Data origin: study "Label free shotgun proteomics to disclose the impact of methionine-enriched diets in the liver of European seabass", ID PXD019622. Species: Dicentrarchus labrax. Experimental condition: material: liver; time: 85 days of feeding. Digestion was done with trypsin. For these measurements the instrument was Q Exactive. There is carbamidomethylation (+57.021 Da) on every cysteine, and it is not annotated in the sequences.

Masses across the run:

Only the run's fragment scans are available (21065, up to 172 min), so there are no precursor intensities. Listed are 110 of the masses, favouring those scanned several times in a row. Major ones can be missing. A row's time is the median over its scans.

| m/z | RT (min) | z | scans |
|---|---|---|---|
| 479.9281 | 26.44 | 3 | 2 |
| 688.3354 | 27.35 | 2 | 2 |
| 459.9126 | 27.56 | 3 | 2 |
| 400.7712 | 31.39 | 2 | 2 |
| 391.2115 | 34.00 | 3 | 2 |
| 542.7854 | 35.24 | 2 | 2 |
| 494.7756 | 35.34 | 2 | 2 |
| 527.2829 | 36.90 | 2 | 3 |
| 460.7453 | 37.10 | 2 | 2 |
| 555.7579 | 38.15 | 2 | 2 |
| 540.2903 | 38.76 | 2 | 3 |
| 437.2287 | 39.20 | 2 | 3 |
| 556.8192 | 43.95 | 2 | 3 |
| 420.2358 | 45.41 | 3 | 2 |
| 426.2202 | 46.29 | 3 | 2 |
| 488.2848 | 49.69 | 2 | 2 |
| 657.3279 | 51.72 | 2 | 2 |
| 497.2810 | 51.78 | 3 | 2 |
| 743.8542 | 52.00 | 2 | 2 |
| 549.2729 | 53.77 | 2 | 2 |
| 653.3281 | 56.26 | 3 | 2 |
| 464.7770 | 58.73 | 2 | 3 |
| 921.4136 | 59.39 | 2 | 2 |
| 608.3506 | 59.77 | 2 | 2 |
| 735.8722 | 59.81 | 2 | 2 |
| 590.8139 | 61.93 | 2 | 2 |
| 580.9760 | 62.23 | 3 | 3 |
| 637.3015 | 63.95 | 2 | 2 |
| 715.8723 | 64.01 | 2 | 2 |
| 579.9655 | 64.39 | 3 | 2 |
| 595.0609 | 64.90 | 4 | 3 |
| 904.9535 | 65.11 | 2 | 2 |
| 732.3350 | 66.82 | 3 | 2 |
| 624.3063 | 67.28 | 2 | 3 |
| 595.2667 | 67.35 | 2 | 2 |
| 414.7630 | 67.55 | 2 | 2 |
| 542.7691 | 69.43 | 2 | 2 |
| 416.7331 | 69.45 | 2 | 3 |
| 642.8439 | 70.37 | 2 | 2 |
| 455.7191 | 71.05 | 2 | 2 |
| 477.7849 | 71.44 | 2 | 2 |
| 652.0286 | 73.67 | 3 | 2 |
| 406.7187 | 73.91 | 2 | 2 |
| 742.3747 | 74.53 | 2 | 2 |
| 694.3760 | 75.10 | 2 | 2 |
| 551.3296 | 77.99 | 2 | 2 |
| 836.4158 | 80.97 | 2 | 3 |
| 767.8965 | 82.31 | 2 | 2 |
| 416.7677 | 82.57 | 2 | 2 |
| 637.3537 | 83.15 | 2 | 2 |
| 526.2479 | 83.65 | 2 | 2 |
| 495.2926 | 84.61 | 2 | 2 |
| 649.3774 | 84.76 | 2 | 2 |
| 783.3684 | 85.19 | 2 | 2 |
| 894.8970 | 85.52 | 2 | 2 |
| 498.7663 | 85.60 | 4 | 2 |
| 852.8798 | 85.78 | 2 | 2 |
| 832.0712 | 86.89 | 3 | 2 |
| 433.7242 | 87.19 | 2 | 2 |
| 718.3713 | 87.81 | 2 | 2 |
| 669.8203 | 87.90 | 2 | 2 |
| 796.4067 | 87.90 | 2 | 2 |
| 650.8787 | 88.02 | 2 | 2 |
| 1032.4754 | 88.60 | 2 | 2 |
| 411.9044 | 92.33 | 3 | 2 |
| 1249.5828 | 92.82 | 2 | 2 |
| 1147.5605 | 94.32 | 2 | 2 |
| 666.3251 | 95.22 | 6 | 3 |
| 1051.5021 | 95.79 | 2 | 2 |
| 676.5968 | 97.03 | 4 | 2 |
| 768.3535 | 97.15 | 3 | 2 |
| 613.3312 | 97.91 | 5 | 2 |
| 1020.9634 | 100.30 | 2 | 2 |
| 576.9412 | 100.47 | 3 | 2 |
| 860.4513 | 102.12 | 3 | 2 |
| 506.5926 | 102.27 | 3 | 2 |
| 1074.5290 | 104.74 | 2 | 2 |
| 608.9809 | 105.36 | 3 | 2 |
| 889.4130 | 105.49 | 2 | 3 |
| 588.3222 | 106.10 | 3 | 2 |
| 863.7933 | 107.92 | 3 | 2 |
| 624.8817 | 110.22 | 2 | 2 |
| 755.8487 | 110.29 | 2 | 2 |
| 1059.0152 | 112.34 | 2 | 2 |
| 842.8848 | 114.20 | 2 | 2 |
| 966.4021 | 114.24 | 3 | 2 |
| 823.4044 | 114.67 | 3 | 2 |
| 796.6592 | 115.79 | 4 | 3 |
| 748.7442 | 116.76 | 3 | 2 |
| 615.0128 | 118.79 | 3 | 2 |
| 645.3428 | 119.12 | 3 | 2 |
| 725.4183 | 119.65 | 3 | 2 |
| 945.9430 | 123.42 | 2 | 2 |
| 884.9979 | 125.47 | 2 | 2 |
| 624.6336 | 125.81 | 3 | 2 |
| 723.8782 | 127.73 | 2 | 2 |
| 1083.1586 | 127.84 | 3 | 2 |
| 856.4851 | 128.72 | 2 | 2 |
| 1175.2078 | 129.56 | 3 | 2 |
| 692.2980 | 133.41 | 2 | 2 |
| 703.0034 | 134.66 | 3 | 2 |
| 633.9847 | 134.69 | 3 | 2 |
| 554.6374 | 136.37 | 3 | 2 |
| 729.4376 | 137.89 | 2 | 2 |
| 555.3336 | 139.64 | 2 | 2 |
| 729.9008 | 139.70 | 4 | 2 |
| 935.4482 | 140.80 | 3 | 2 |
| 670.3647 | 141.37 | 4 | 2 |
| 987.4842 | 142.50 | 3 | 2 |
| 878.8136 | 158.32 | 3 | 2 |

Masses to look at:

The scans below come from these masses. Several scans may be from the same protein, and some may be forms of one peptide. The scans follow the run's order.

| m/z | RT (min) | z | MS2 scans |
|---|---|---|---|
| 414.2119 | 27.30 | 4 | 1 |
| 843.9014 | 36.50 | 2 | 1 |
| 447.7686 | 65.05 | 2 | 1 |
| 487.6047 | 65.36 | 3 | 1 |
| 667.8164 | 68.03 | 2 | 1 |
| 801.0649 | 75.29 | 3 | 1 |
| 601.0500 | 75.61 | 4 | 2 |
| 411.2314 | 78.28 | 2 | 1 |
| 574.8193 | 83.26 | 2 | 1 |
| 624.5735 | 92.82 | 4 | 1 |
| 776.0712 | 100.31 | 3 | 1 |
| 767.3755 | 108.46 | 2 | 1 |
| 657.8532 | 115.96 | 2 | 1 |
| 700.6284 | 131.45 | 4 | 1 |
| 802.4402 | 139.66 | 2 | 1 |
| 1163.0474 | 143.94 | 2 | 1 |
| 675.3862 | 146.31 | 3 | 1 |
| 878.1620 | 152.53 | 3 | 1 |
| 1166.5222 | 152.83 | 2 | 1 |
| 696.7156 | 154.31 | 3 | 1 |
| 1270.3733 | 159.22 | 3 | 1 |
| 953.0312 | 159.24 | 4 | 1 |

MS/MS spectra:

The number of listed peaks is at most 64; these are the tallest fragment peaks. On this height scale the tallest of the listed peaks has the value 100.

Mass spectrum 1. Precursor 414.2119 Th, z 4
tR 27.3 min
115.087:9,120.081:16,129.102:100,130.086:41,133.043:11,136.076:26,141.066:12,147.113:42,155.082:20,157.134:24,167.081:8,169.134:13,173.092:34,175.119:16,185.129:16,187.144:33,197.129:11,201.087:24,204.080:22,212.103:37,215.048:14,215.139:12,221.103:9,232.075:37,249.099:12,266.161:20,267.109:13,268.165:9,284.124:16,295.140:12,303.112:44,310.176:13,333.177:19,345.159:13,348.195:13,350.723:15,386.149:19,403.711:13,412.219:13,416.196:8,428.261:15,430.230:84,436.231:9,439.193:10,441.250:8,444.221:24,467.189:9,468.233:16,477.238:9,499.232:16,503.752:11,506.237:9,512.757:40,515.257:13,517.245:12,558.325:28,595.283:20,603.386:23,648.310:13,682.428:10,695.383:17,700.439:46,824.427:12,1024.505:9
Candidates:
#1 ACALTIAEEHKPGEK, 0.99
Fragment ions: 147.11 (y1), 333.18 (y3), 430.23 (y4), 558.33 (y5), 695.38 (y6), 348.20 (y6^2), 824.43 (y7), 477.24 (y8^2), 1024.51 (y9), 512.76 (y9^2), 232.08 (b2), 303.11 (b3), 416.20 (b4), 517.25 (b5), 129.10 (y1-H2O), 130.09 (y1-NH3), 412.22 (y4-H2O), 403.71 (y7-H2O^2), 468.23 (y8-H2O^2), 503.75 (y9-H2O^2), 499.23 (b5-H2O), 204.08 (a2), 284.12 (int. PGE), 345.16 (int. CAL), 467.19 (int. AEEH), 133.04 (Imm-C(cam))

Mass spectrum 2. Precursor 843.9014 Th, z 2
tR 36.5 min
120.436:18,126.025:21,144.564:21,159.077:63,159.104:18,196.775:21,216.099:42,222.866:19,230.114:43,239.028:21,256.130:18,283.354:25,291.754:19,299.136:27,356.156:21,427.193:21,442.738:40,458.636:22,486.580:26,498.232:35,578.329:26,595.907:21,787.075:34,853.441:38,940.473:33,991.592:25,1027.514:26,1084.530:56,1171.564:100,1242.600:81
Candidates:
#1 TGASQASGSSSTSFGNLK, 0.99
Fragment ions: 578.33 (y5), 853.44 (y8), 940.47 (y9), 1027.51 (y10), 1084.53 (y11), 1171.56 (y12), 1242.60 (y13), 159.08 (b2), 230.11 (b3), 299.14 (b4-H2O), 427.19 (b5-H2O), 498.23 (b6-H2O), 216.10 (int. SQ)

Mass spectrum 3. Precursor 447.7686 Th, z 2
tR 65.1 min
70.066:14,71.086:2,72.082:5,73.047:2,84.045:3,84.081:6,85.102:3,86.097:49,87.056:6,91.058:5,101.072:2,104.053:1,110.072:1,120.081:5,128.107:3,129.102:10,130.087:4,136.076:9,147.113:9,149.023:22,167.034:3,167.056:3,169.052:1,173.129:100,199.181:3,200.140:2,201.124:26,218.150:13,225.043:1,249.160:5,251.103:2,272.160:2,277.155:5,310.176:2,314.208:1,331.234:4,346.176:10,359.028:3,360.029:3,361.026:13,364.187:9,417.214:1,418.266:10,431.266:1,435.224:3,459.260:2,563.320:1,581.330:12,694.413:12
Candidates:
#1 SLLYSIAK, 0.99
Fragment ions: 147.11 (y1), 218.15 (y2), 331.23 (y3), 418.27 (y4), 581.33 (y5), 694.41 (y6), 201.12 (b2), 314.21 (b3), 129.10 (y1-H2O), 130.09 (y1-NH3), 200.14 (y2-H2O), 563.32 (y5-H2O), 459.26 (b4-H2O), 173.13 (a2), 249.16 (int. LY-CO), 251.10 (int. YS), 272.16 (int. SIA), 277.16 (int. LY), 346.18 (int. LYS-H2O), 364.19 (int. LYS), 435.22 (int. YSIA), 84.08 (Imm-K-NH3), 86.10 (Imm-L/I), 136.08 (Imm-Y)

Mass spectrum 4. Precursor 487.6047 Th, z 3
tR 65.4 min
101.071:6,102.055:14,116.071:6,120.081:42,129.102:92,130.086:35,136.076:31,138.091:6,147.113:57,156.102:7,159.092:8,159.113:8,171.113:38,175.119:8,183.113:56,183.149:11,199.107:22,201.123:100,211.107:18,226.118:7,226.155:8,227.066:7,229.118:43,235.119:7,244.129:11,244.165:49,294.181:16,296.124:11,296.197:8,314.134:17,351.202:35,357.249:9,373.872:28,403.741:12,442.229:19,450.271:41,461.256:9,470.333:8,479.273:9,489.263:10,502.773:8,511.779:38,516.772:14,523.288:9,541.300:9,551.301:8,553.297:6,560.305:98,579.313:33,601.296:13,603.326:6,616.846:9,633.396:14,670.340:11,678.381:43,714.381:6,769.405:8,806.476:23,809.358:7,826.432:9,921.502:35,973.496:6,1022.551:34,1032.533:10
Candidates:
#1 EVIPTDKVEVGFK, 0.99
Fragment ions: 147.11 (y1), 294.18 (y2), 351.20 (y3), 450.27 (y4), 579.31 (y5), 678.38 (y6), 806.48 (y7), 403.74 (y7^2), 921.50 (y8), 461.26 (y8^2), 1022.55 (y9), 511.78 (y9^2), 560.31 (y10^2), 373.87 (y10^3), 616.85 (y11^2), 229.12 (b2), 129.10 (y1-H2O), 130.09 (y1-NH3), 502.77 (y9-H2O^2), 551.30 (y10-H2O^2), 211.11 (b2-H2O), 102.06 (a1), 201.12 (a2), 171.11 (int. PT-CO), 199.11 (int. PT), 244.13 (int. DK), 296.12 (int. PTD-H2O), 314.13 (int. PTD), 442.23 (int. PTDK), 541.30 (int. PTDKV), 670.34 (int. PTDKVE), 120.08 (Imm-F)

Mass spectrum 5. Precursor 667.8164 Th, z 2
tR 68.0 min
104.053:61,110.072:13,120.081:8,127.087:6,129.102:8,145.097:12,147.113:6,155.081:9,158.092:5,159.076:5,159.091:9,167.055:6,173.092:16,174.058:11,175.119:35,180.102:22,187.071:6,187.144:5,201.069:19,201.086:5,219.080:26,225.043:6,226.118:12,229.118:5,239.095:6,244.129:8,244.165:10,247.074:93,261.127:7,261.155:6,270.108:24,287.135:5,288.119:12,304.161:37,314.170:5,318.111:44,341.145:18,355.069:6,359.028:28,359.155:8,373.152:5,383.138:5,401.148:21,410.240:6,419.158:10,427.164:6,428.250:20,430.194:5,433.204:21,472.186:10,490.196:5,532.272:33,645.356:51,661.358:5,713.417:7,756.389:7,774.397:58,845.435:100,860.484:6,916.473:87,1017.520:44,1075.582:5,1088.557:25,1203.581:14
Candidates:
#1 MDATAAELVEER, 0.99
Fragment ions: 175.12 (y1), 304.16 (y2), 433.20 (y3), 532.27 (y4), 645.36 (y5), 774.40 (y6), 845.44 (y7), 916.47 (y8), 1017.52 (y9), 1088.56 (y10), 1203.58 (y11), 247.07 (b2), 318.11 (b3), 419.16 (b4), 490.20 (b5), 158.09 (y1-NH3), 287.14 (y2-NH3), 756.39 (y6-H2O), 401.15 (b4-H2O), 472.19 (b5-H2O), 219.08 (a2), 145.10 (int. AT-CO), 155.08 (int. AT-H2O), 159.08 (int. DA-CO), 173.09 (int. AT), 187.07 (int. DA), 201.09 (int. AE), 226.12 (int. ATA-H2O), 229.12 (int. VE), 244.13 (int. ATA), 270.11 (int. DAT-H2O), 288.12 (int. DAT), 314.17 (int. AEL), 359.16 (int. DATA), 104.05 (Imm-M)

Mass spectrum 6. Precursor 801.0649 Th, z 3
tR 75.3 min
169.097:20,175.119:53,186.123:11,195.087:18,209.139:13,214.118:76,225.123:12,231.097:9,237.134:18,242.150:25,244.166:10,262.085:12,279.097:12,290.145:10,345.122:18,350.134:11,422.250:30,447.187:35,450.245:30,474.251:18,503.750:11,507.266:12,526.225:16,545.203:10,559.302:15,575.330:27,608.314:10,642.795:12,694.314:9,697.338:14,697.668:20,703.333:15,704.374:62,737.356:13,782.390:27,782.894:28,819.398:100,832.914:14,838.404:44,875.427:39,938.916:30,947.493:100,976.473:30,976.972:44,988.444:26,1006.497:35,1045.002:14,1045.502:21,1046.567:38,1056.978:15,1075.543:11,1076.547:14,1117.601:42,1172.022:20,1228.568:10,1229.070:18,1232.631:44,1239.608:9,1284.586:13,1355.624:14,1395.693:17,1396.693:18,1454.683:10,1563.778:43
Candidates:
#1 VNVHGTETPAYDAVKDETWLR, 0.99
Fragment ions: 175.12 (y1), 575.33 (y4), 704.37 (y5), 819.40 (y6), 947.49 (y7), 474.25 (y7^2), 1046.57 (y8), 1117.60 (y9), 559.30 (y9^2), 1232.63 (y10), 1395.69 (y11), 1563.78 (y13), 782.39 (y13^2), 832.91 (y14^2), 976.47 (y17^2), 1045.00 (y18^2), 214.12 (b2), 450.25 (b4), 507.27 (b5), 608.31 (b6), 737.36 (b7), 838.40 (b8), 1006.50 (b10), 503.75 (b10^2), 1284.59 (b12), 642.80 (b12^2), 1355.62 (b13), 1454.68 (b14), 782.89 (b15-H2O^2), 186.12 (a2), 422.25 (a4), 169.10 (int. PA), 195.09 (int. HG), 209.14 (int. VH-CO), 231.10 (int. TE), 237.13 (int. VH), 279.10 (int. YD), 350.13 (int. AYD), 447.19 (int. PAYD), 976.97 (y17^2 13C), 1045.50 (y18^2 13C), 1396.69 (y11 13C)

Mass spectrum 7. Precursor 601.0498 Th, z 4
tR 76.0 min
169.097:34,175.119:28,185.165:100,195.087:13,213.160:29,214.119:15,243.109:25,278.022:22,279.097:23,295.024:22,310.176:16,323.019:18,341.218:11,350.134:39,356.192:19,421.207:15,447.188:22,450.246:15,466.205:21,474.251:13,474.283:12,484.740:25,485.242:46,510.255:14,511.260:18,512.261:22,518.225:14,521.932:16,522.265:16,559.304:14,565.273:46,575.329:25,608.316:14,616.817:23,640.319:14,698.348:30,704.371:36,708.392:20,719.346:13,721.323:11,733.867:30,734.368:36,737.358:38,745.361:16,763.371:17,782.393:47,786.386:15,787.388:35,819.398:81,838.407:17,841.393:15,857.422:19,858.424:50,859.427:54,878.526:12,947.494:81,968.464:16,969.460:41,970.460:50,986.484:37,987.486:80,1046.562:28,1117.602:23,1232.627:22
The same neutral mass as scan 6, in a different charge state. Recurring here: that scan's y6, y7, y7^2, y8, y9, y9^2, y10 and y13^2.
Candidates:
#1 VNVHGTETPAYDAVKDETWLR, 0.99
Fragment ions: 175.12 (y1), 474.28 (y3), 575.33 (y4), 704.37 (y5), 819.40 (y6), 947.49 (y7), 474.25 (y7^2), 1046.56 (y8), 1117.60 (y9), 559.30 (y9^2), 1232.63 (y10), 616.82 (y10^2), 698.35 (y11^2), 733.87 (y12^2), 782.39 (y13^2), 521.93 (y13^3), 214.12 (b2), 450.25 (b4), 608.32 (b6), 737.36 (b7), 838.41 (b8), 719.35 (b7-H2O), 350.13 (int. AYD), 447.19 (int. PAYD), 518.23 (int. PAYDA), 522.27 (y13^3 13C), 734.37 (y12^2 13C)

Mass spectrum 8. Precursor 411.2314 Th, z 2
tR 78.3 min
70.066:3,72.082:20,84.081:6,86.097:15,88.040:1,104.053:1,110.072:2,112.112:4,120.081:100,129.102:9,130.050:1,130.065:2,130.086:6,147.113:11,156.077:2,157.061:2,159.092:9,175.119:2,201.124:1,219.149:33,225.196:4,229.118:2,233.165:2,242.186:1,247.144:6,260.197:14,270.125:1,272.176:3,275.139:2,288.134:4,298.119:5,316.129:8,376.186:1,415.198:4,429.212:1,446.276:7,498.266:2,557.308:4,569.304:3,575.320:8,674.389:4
Candidates: unassigned

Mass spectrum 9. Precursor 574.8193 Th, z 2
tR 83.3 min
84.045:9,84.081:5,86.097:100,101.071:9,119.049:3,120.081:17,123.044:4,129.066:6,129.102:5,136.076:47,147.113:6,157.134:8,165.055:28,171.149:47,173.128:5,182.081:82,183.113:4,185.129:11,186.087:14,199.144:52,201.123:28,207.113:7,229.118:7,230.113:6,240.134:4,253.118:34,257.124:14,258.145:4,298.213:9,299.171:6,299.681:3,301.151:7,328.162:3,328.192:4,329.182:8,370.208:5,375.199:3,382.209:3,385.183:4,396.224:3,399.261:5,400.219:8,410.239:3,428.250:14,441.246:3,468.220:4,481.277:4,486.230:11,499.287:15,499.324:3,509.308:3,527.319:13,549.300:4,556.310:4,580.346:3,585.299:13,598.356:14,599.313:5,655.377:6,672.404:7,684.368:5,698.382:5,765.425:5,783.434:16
Candidates:
#1 VVVTGAAGQIAY, 0.99
Fragment ions: 182.08 (y1), 253.12 (y2), 199.14 (b2), 298.21 (b3), 399.26 (b4), 527.32 (b6), 598.36 (b7), 655.38 (b8), 783.43 (b9), 509.31 (b6-H2O), 580.35 (b7-H2O), 765.43 (b9-H2O), 171.15 (a2), 499.32 (a6), 129.07 (int. GA), 157.13 (int. IA-CO), 173.13 (int. VT-CO), 183.11 (int. VT-H2O), 185.13 (int. IA), 186.09 (int. GQ), 201.12 (int. VT), 230.11 (int. TGA), 240.13 (int. VTG-H2O), 257.12 (int. AGQ), 258.15 (int. VTG), 299.17 (int. GQI), 301.15 (int. TGAA), 328.16 (int. AAGQ), 329.18 (int. VTGA), 370.21 (int. AGQI), 84.05 (Imm-Q-NH3), 86.10 (Imm-L/I), 101.07 (Imm-Q), 136.08 (Imm-Y)

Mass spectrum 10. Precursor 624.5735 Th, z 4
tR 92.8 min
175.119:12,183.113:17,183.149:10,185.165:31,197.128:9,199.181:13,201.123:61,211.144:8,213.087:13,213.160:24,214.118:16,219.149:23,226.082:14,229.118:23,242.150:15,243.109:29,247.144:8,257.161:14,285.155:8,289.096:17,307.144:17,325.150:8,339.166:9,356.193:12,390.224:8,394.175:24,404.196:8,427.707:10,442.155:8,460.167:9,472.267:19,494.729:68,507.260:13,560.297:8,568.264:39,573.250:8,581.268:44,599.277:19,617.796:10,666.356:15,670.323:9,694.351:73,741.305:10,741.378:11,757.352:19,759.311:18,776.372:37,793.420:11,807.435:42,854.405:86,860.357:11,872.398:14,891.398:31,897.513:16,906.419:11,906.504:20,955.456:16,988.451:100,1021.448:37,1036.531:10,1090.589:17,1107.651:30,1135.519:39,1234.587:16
Candidates:
#1 IDTHNIIVNQLVFPDSERPCK, 0.99
Fragment ions: 307.14 (y2), 404.20 (y3), 560.30 (y4), 776.37 (y6), 891.40 (y7), 988.45 (y8), 494.73 (y8^2), 1135.52 (y9), 568.26 (y9^2), 1234.59 (y10), 617.80 (y10^2), 229.12 (b2), 581.27 (b5), 694.35 (b6), 807.44 (b7), 906.50 (b8), 339.17 (b6-NH3^2), 201.12 (a2), 666.36 (a6), 185.17 (int. IV-CO), 213.09 (int. PD), 213.16 (int. IV), 214.12 (int. VN), 219.15 (int. VF-CO), 242.15 (int. QL), 243.11 (int. NQ), 247.14 (int. VF), 356.19 (int. NQL)
Probable co-eluting peptide: EVASEGDALVAGGVCQTPSYLSCK, 4+, precursor 625.30. Ions: 394.18 (y3), 507.26 (y4), 573.25 (b6), 670.32 (y5), 757.35 (y6), 759.31 (b8), 854.41 (y7), 872.40 (b9), 955.46 (y8)

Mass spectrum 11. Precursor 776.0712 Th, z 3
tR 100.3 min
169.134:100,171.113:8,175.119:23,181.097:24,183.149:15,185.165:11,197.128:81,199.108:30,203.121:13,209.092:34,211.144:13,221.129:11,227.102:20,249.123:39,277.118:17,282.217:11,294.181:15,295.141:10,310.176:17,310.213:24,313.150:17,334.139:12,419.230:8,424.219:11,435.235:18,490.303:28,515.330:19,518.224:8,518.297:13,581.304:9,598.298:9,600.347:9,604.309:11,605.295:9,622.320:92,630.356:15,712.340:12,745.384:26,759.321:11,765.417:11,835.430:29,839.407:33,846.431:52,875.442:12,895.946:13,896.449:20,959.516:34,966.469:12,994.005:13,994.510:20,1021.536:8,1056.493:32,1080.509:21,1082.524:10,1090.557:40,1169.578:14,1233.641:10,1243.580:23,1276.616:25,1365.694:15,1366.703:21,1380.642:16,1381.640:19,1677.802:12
Candidates:
#1 EPIPVLPTVHYNMGGVPTNYK, 0.99
Fragment ions: 310.18 (y2), 424.22 (y3), 622.32 (y5), 835.43 (y8), 966.47 (y9), 1080.51 (y10), 1243.58 (y11), 1380.64 (y12), 1677.80 (y15), 839.41 (y15^2), 895.95 (y16^2), 994.01 (y18^2), 227.10 (b2), 1090.56 (b20^2), 604.31 (y5-H2O), 605.30 (y5-NH3), 209.09 (b2-H2O), 419.23 (b4-H2O), 518.30 (b5-H2O), 199.11 (a2), 295.14 (int. PTN-H2O), 310.21 (int. IPV), 313.15 (int. PTN), 435.24 (int. PTVH), 598.30 (int. PTVHY), 712.34 (int. PTVHYN), 896.45 (y16^2 13C), 994.51 (y18^2 13C), 1381.64 (y12 13C)

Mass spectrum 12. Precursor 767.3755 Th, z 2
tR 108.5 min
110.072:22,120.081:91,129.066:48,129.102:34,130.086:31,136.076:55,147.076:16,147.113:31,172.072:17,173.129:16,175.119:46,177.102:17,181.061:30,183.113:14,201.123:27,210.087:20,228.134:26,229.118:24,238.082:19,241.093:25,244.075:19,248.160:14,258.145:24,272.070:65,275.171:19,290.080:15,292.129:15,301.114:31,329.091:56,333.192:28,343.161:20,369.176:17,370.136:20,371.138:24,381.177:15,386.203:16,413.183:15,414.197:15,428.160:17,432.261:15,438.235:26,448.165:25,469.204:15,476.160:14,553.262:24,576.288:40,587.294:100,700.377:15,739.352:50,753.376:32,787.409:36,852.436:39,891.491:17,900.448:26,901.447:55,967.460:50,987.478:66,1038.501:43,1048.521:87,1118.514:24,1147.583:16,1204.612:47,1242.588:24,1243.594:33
Candidates:
#1 GNSAGVFNSLPWER, 0.99
Fragment ions: 175.12 (y1), 587.29 (y4), 700.38 (y5), 787.41 (y6), 901.45 (y7), 1048.52 (y8), 1147.58 (y9), 1204.61 (y10), 172.07 (b2), 241.09 (b3-H2O), 370.14 (b5-NH3), 469.20 (b6-NH3), 228.13 (int. AGV), 413.18 (int. PWE), 120.08 (Imm-F)

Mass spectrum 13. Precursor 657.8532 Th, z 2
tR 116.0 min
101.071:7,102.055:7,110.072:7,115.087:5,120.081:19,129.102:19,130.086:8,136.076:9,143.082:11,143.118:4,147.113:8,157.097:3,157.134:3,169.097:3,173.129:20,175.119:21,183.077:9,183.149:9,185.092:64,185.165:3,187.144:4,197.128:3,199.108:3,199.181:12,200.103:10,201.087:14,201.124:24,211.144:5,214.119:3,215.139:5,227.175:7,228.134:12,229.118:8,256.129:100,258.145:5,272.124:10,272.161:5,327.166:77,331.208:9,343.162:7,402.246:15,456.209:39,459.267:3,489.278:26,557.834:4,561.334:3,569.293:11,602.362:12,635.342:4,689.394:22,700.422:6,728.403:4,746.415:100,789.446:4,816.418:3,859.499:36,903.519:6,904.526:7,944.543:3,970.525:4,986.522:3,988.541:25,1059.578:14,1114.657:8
Candidates:
#1 (ac)-AAAAELGSLSAGVR, 0.99
Fragment ions: 175.12 (y1), 331.21 (y3), 402.25 (y4), 489.28 (y5), 602.36 (y6), 689.39 (y7), 746.42 (y8), 859.50 (y9), 988.54 (y10), 1059.58 (y11), 185.09 (b2), 256.13 (b3), 327.17 (b4), 456.21 (b5), 569.29 (b6), 728.40 (y8-H2O), 970.53 (y10-H2O), 157.10 (a2), 228.13 (a3), 115.09 (int. AA-CO), 143.08 (int. AA), 173.13 (int. SL-CO), 183.08 (int. AE-H2O), 201.09 (int. AE), 201.12 (int. SL), 214.12 (int. AAA), 258.15 (int. LGS), 272.12 (int. AAE), 272.16 (int. LSA), 343.16 (int. AAAE), 102.06 (Imm-E)

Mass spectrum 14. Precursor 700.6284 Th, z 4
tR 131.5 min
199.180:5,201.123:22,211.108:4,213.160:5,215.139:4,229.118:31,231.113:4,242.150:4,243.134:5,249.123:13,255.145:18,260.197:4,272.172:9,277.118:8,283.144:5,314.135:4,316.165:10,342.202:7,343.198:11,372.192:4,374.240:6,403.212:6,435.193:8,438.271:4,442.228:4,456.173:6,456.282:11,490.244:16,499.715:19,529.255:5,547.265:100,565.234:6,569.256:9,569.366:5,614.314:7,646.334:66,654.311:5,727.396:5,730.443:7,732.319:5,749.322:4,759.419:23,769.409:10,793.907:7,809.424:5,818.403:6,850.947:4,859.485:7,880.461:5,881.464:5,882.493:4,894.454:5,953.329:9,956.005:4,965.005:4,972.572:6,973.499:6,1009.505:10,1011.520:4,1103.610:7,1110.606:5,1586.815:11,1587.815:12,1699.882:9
Candidates:
#1 EVIPTDKVEVGFKDIDAAILVGSMPR, 0.90
Fragment ions: 272.17 (y2), 403.21 (y3), 490.24 (y4), 547.27 (y5), 646.33 (y6), 759.42 (y7), 229.12 (b2), 342.20 (b3), 882.49 (b8), 1110.61 (b10), 255.15 (y2-NH3), 529.26 (y5-H2O), 211.11 (b2-H2O), 201.12 (a2), 213.16 (int. VI), 314.14 (int. PTD), 343.20 (int. DKV), 442.23 (int. PTDK), 456.28 (int. KVEV)

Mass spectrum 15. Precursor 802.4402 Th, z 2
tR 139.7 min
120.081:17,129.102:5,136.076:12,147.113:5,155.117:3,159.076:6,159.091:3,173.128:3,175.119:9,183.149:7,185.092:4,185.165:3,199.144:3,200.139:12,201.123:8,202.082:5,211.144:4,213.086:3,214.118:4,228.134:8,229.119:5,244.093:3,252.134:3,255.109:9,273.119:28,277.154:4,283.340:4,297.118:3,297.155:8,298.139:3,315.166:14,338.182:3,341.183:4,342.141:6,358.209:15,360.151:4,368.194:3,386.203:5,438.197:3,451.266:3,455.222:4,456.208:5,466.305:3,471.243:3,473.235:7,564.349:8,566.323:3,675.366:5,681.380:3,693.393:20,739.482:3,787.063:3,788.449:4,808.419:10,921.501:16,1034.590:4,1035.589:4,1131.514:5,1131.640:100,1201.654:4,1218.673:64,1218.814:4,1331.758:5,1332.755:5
Candidates:
#1 ASNISPILDELLYR, 0.99
Fragment ions: 175.12 (y1), 338.18 (y2), 451.27 (y3), 564.35 (y4), 693.39 (y5), 808.42 (y6), 921.50 (y7), 1034.59 (y8), 1131.64 (y9), 566.32 (y9^2), 1218.67 (y10), 1331.76 (y11), 159.08 (b2), 273.12 (b3), 386.20 (b4), 473.24 (b5), 1201.65 (y10-NH3), 255.11 (b3-H2O), 368.19 (b4-H2O), 455.22 (b5-H2O), 456.21 (b5-NH3), 358.21 (a4), 173.13 (int. IS-CO), 183.15 (int. PI-CO), 185.09 (int. SP), 200.14 (int. NI-CO), 201.12 (int. IS), 202.08 (int. SN), 211.14 (int. PI), 228.13 (int. NI), 229.12 (int. LD), 277.15 (int. LY), 297.16 (int. SNI-H2O), 315.17 (int. SNI), 471.24 (int. ILDE), 681.38 (int. PILDEL), 136.08 (Imm-Y), 1035.59 (y8 13C), 1332.76 (y11 13C)

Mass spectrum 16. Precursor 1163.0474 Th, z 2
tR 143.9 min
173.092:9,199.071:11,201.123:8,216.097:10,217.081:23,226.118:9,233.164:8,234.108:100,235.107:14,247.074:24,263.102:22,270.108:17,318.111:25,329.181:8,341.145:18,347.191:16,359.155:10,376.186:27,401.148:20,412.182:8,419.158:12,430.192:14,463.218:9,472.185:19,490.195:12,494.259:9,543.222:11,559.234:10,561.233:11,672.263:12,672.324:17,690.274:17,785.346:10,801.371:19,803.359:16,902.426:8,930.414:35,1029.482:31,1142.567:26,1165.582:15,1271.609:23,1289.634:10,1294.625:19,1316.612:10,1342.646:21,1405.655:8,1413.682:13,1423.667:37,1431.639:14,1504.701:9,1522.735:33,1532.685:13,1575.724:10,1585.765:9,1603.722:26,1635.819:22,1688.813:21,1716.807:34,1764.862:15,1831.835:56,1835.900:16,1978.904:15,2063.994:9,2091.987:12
Against scan 5, the neutral mass is about 990.46 Da heavier. The peaks in common include that scan's b2, b3, b4 and b5. Moved by the same mass: that scan's y1 to 1165.58 (y10 here), y2 to 1294.63 (y11 here), y3 to 1423.67 (y12 here), y4 to 1522.74 (y13 here), y5 to 1635.82 (y14 here).
Candidates:
#1 MDATAAELVEERDTALDFLSQ, 0.99
Fragment ions: 234.11 (y2), 347.19 (y3), 494.26 (y4), 1165.58 (y10), 1294.63 (y11), 1423.67 (y12), 1522.74 (y13), 1635.82 (y14), 1764.86 (y15), 1835.90 (y16), 247.07 (b2), 318.11 (b3), 419.16 (b4), 490.20 (b5), 561.23 (b6), 690.27 (b7), 803.36 (b8), 902.43 (b9), 1316.61 (b12), 1431.64 (b13), 1532.69 (b14), 1603.72 (b15), 1716.81 (b16), 1831.84 (b17), 1978.90 (b18), 2091.99 (b19), 216.10 (y2-H2O), 217.08 (y2-NH3), 329.18 (y3-H2O), 1405.66 (y12-H2O), 401.15 (b4-H2O), 472.19 (b5-H2O), 543.22 (b6-H2O), 672.26 (b7-H2O), 785.35 (b8-H2O), 1504.70 (a14), 1575.72 (a15), 1688.81 (a16), 2063.99 (a19), 173.09 (int. AT), 201.12 (int. LS), 235.11 (int. DF-CO), 263.10 (int. DF), 359.16 (int. DATA), 376.19 (int. LDF), 463.22 (int. DFLS)

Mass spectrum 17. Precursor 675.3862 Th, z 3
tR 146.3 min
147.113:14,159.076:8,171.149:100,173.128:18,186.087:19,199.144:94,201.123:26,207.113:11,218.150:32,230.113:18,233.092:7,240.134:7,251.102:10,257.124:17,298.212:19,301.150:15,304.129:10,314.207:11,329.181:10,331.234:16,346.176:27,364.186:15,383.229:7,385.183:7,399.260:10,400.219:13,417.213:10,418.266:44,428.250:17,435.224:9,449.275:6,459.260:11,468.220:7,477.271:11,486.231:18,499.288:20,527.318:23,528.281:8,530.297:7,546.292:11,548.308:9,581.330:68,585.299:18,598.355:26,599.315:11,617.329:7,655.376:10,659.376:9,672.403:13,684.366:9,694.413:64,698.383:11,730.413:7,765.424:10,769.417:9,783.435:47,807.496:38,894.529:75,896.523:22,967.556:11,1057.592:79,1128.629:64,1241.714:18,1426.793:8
Compared with scan 9, the neutral mass is about 875.51 Da heavier. Recurring here: scan 9's b2, b3, b4, b6, b7, b8 and b9. Moved by the same mass: that scan's y1 to 1057.59 (y9 here), y2 to 1128.63 (y10 here).
Candidates:
#1 VVVTGAAGQIAYSLLYSIAK, 0.99
Fragment ions: 147.11 (y1), 218.15 (y2), 331.23 (y3), 418.27 (y4), 581.33 (y5), 694.41 (y6), 807.50 (y7), 894.53 (y8), 1057.59 (y9), 1128.63 (y10), 1241.71 (y11), 1426.79 (y13), 199.14 (b2), 298.21 (b3), 399.26 (b4), 527.32 (b6), 598.36 (b7), 655.38 (b8), 783.44 (b9), 896.52 (b10), 967.56 (b11), 201.12 (y2-NH3), 314.21 (y3-NH3), 765.42 (b9-H2O), 171.15 (a2), 159.08 (int. TG), 186.09 (int. GQ), 230.11 (int. TGA), 233.09 (int. YS-H2O), 251.10 (int. YS), 257.12 (int. AGQ), 301.15 (int. TGAA), 329.18 (int. VTGA), 346.18 (int. YSL-H2O), 364.19 (int. YSL), 435.22 (int. IAYS), 477.27 (int. YSLL)

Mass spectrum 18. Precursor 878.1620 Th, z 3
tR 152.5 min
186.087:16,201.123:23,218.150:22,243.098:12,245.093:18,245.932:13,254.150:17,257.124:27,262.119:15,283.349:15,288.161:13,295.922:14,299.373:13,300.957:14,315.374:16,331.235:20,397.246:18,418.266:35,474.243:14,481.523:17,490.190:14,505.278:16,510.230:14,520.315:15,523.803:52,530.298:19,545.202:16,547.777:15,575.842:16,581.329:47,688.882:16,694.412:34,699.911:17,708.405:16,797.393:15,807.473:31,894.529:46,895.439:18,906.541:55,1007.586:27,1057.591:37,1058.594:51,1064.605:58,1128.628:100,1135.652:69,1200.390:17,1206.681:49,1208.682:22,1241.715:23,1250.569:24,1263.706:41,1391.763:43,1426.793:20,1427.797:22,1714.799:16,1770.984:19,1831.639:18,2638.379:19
Against scan 17, the neutral mass is about 608.33 Da heavier. The peaks in common include that scan's y4, y5, y6, y8, y9, y10, y11 and y13. Shifted by that mass: scan 17's b2 to 807.47 (b7 here), b3 to 906.54 (b8 here), b4 to 1007.59 (b9 here), b6 to 1135.65 (b11 here), b7 to 1206.68 (b12 here).
Candidates:
#1 (ac)-AEPIRVVVTGAAGQIAYSLLYSIAK, 0.99
Fragment ions: 218.15 (y2), 331.24 (y3), 418.27 (y4), 581.33 (y5), 694.41 (y6), 894.53 (y8), 1057.59 (y9), 1128.63 (y10), 1241.72 (y11), 1426.79 (y13), 243.10 (b2), 708.41 (b6), 807.47 (b7), 906.54 (b8), 1007.59 (b9), 1064.61 (b10), 1135.65 (b11), 1206.68 (b12), 1263.71 (b13), 1391.76 (b14), 201.12 (y2-NH3), 523.80 (b10-H2O^2), 186.09 (int. GQ), 257.12 (int. AGQ), 1427.80 (y13 13C)

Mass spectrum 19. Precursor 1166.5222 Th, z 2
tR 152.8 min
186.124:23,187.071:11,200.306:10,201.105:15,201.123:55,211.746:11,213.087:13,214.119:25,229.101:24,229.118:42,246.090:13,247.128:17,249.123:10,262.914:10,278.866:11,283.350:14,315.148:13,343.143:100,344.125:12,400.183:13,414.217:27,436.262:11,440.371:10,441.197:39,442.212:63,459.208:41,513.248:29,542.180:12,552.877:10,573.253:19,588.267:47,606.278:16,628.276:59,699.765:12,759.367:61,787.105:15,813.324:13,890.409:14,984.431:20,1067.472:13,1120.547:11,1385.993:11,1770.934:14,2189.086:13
Candidates:
#1 DIETFYNTTVEEMPMNVADL, 0.90
Fragment ions: 247.13 (y2), 759.37 (y7), 890.41 (y8), 229.12 (b2), 459.21 (b4), 606.28 (b5), 984.43 (b8), 441.20 (b4-H2O), 588.27 (b5-H2O), 1067.47 (b9-H2O), 201.12 (a2), 343.14 (int. PMN), 400.18 (int. NVAD), 442.21 (int. PMNV), 513.25 (int. PMNVA), 628.28 (int. PMNVAD)

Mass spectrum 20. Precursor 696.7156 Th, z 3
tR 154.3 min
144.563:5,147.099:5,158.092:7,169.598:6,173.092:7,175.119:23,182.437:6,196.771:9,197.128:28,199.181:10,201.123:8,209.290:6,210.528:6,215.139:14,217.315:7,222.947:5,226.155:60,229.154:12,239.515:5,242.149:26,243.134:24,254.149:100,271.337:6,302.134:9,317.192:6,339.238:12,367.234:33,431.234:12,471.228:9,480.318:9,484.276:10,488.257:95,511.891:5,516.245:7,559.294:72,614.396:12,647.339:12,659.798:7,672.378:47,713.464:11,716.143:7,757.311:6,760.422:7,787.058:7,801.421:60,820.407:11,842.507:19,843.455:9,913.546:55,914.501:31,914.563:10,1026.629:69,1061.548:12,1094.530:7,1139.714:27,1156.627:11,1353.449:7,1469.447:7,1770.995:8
Candidates: no reliable match

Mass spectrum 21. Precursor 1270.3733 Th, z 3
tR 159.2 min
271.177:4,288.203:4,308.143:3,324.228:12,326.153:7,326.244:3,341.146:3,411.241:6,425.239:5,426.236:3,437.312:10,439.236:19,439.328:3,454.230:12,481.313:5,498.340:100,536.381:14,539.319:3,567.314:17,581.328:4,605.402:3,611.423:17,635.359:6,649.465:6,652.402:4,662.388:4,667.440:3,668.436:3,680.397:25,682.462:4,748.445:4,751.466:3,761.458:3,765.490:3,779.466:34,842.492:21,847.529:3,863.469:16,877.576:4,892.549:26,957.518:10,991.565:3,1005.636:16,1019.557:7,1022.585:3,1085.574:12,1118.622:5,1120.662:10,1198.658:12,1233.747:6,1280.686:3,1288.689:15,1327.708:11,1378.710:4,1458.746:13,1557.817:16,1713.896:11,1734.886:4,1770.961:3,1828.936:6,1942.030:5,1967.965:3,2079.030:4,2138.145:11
Candidates:
#1 DQPIILVLLDIPPMLPVLDGVVMELQDCALPLLR, 0.99
Fragment ions: 288.20 (y2), 498.34 (y4), 611.42 (y5), 682.46 (y6), 842.49 (y7), 957.52 (y8), 1085.57 (y9), 1198.66 (y10), 1327.71 (y11), 1458.75 (y12), 1557.82 (y13), 1713.90 (y15), 1828.94 (y16), 1942.03 (y17), 2138.15 (y19), 1288.69 (y23^2), 341.15 (b3), 454.23 (b4), 567.31 (b5), 680.40 (b6), 779.47 (b7), 892.55 (b8), 1005.64 (b9), 1120.66 (b10), 1233.75 (b11), 271.18 (y2-NH3), 481.31 (y4-NH3), 662.39 (b6-H2O), 761.46 (b7-H2O), 426.24 (a4), 539.32 (a5), 652.40 (a6), 324.23 (int. PII), 326.15 (int. PPM), 326.24 (int. ILV), 425.24 (int. PVLD), 437.31 (int. PIIL), 439.24 (int. IPPM), 439.33 (int. IILV), 536.38 (int. PIILV), 581.33 (int. PVLDGV), 635.36 (int. PPMLPV), 649.47 (int. PIILVL)

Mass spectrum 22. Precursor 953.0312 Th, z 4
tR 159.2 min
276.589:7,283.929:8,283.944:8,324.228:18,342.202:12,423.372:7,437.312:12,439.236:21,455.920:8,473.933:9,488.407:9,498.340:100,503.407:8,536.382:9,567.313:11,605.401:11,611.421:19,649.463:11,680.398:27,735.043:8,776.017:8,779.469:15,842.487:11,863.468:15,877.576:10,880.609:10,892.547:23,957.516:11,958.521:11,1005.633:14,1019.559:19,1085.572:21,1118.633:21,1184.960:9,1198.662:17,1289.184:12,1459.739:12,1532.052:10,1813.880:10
The same neutral mass as scan 21, at another charge and at about the same time. Recurring here: that scan's b8, b9, y4, y5, y7, y8, y9 and y10.
Candidates:
#1 DQPIILVLLDIPPMLPVLDGVVMELQDCALPLLR, 0.90
Fragment ions: 498.34 (y4), 611.42 (y5), 842.49 (y7), 957.52 (y8), 1085.57 (y9), 1198.66 (y10), 567.31 (b5), 680.40 (b6), 779.47 (b7), 892.55 (b8), 1005.63 (b9), 324.23 (int. PII), 342.20 (int. LLD), 437.31 (int. PIIL), 439.24 (int. IPPM), 536.38 (int. PIILV), 649.46 (int. PIILVL), 958.52 (y8 13C)

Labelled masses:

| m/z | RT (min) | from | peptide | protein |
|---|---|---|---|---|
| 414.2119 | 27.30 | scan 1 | ACALTIAEEHKPGEK | Succinate dehydrogenase [ubiquinone] flavoprotein subunit, mitochondrial (A0A8C4GFF4) |
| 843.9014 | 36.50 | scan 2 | TGASQASGSSSTSFGNLK | [tau protein] kinase (A0A8C4DAT8) |
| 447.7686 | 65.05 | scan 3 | SLLYSIAK | Malate dehydrogenase (A0A8C4E2L8) |
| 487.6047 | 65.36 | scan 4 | EVIPTDKVEVGFK | Malate dehydrogenase (A0A8C4E2L8) |
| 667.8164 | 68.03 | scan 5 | MDATAAELVEER | Malate dehydrogenase (A0A8C4E2L8) |
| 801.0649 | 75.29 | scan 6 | VNVHGTETPAYDAVKDETWLR | Malate dehydrogenase (A0A8C4E2L8) |
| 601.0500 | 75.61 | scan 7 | VNVHGTETPAYDAVKDETWLR | Malate dehydrogenase (A0A8C4E2L8) |
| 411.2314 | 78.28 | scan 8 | not assigned | - |
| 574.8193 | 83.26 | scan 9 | VVVTGAAGQIAY | Malate dehydrogenase (A0A8C4E2L8) |
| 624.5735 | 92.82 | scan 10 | IDTHNIIVNQLVFPDSERPCK | ASNA1 |
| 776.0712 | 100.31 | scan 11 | EPIPVLPTVHYNMGGVPTNYK | Succinate dehydrogenase [ubiquinone] flavoprotein subunit, mitochondrial (A0A8C4GFF4) |
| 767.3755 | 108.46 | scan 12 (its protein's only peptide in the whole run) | GNSAGVFNSLPWER | man2c1 (rests on one peptide) |
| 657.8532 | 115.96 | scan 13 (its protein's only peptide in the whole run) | (ac)-AAAAELGSLSAGVR | agmo (rests on one peptide) |
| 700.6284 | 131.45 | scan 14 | EVIPTDKVEVGFKDIDAAILVGSMPR | Malate dehydrogenase (A0A8C4E2L8) |
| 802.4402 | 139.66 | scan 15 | ASNISPILDELLYR | pycard |
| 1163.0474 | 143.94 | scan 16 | MDATAAELVEERDTALDFLSQ | Malate dehydrogenase (A0A8C4E2L8) |
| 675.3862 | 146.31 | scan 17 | VVVTGAAGQIAYSLLYSIAK | Malate dehydrogenase (A0A8C4E2L8) |
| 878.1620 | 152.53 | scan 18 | (ac)-AEPIRVVVTGAAGQIAYSLLYSIAK | Malate dehydrogenase (A0A8C4E2L8) |
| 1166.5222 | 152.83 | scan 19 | DIETFYNTTVEEMPMNVADL | RNA helicase (A0A8C4EDY4) |
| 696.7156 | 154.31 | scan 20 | not assigned | - |
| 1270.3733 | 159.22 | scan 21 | DQPIILVLLDIPPMLPVLDGVVMELQDCALPLLR | Malate dehydrogenase (A0A8C4E2L8) |
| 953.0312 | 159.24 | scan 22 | DQPIILVLLDIPPMLPVLDGVVMELQDCALPLLR | Malate dehydrogenase (A0A8C4E2L8) |

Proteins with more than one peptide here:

- Scans 1 and 11: 2 peptides of Succinate dehydrogenase [ubiquinone] flavoprotein subunit, mitochondrial (A0A8C4GFF4). These scans cover residues 471-491 and 539-553 of its 737 residues.
- Scans 3, 4, 5, 6, 7, 9, 14, 16, 17, 18, 21 and 22: 10 peptides of Malate dehydrogenase (LOC127355049, A0A8C4E2L8). These scans cover residues 20-44, 51-110, 218-238 and 331-351 of its 351 residues.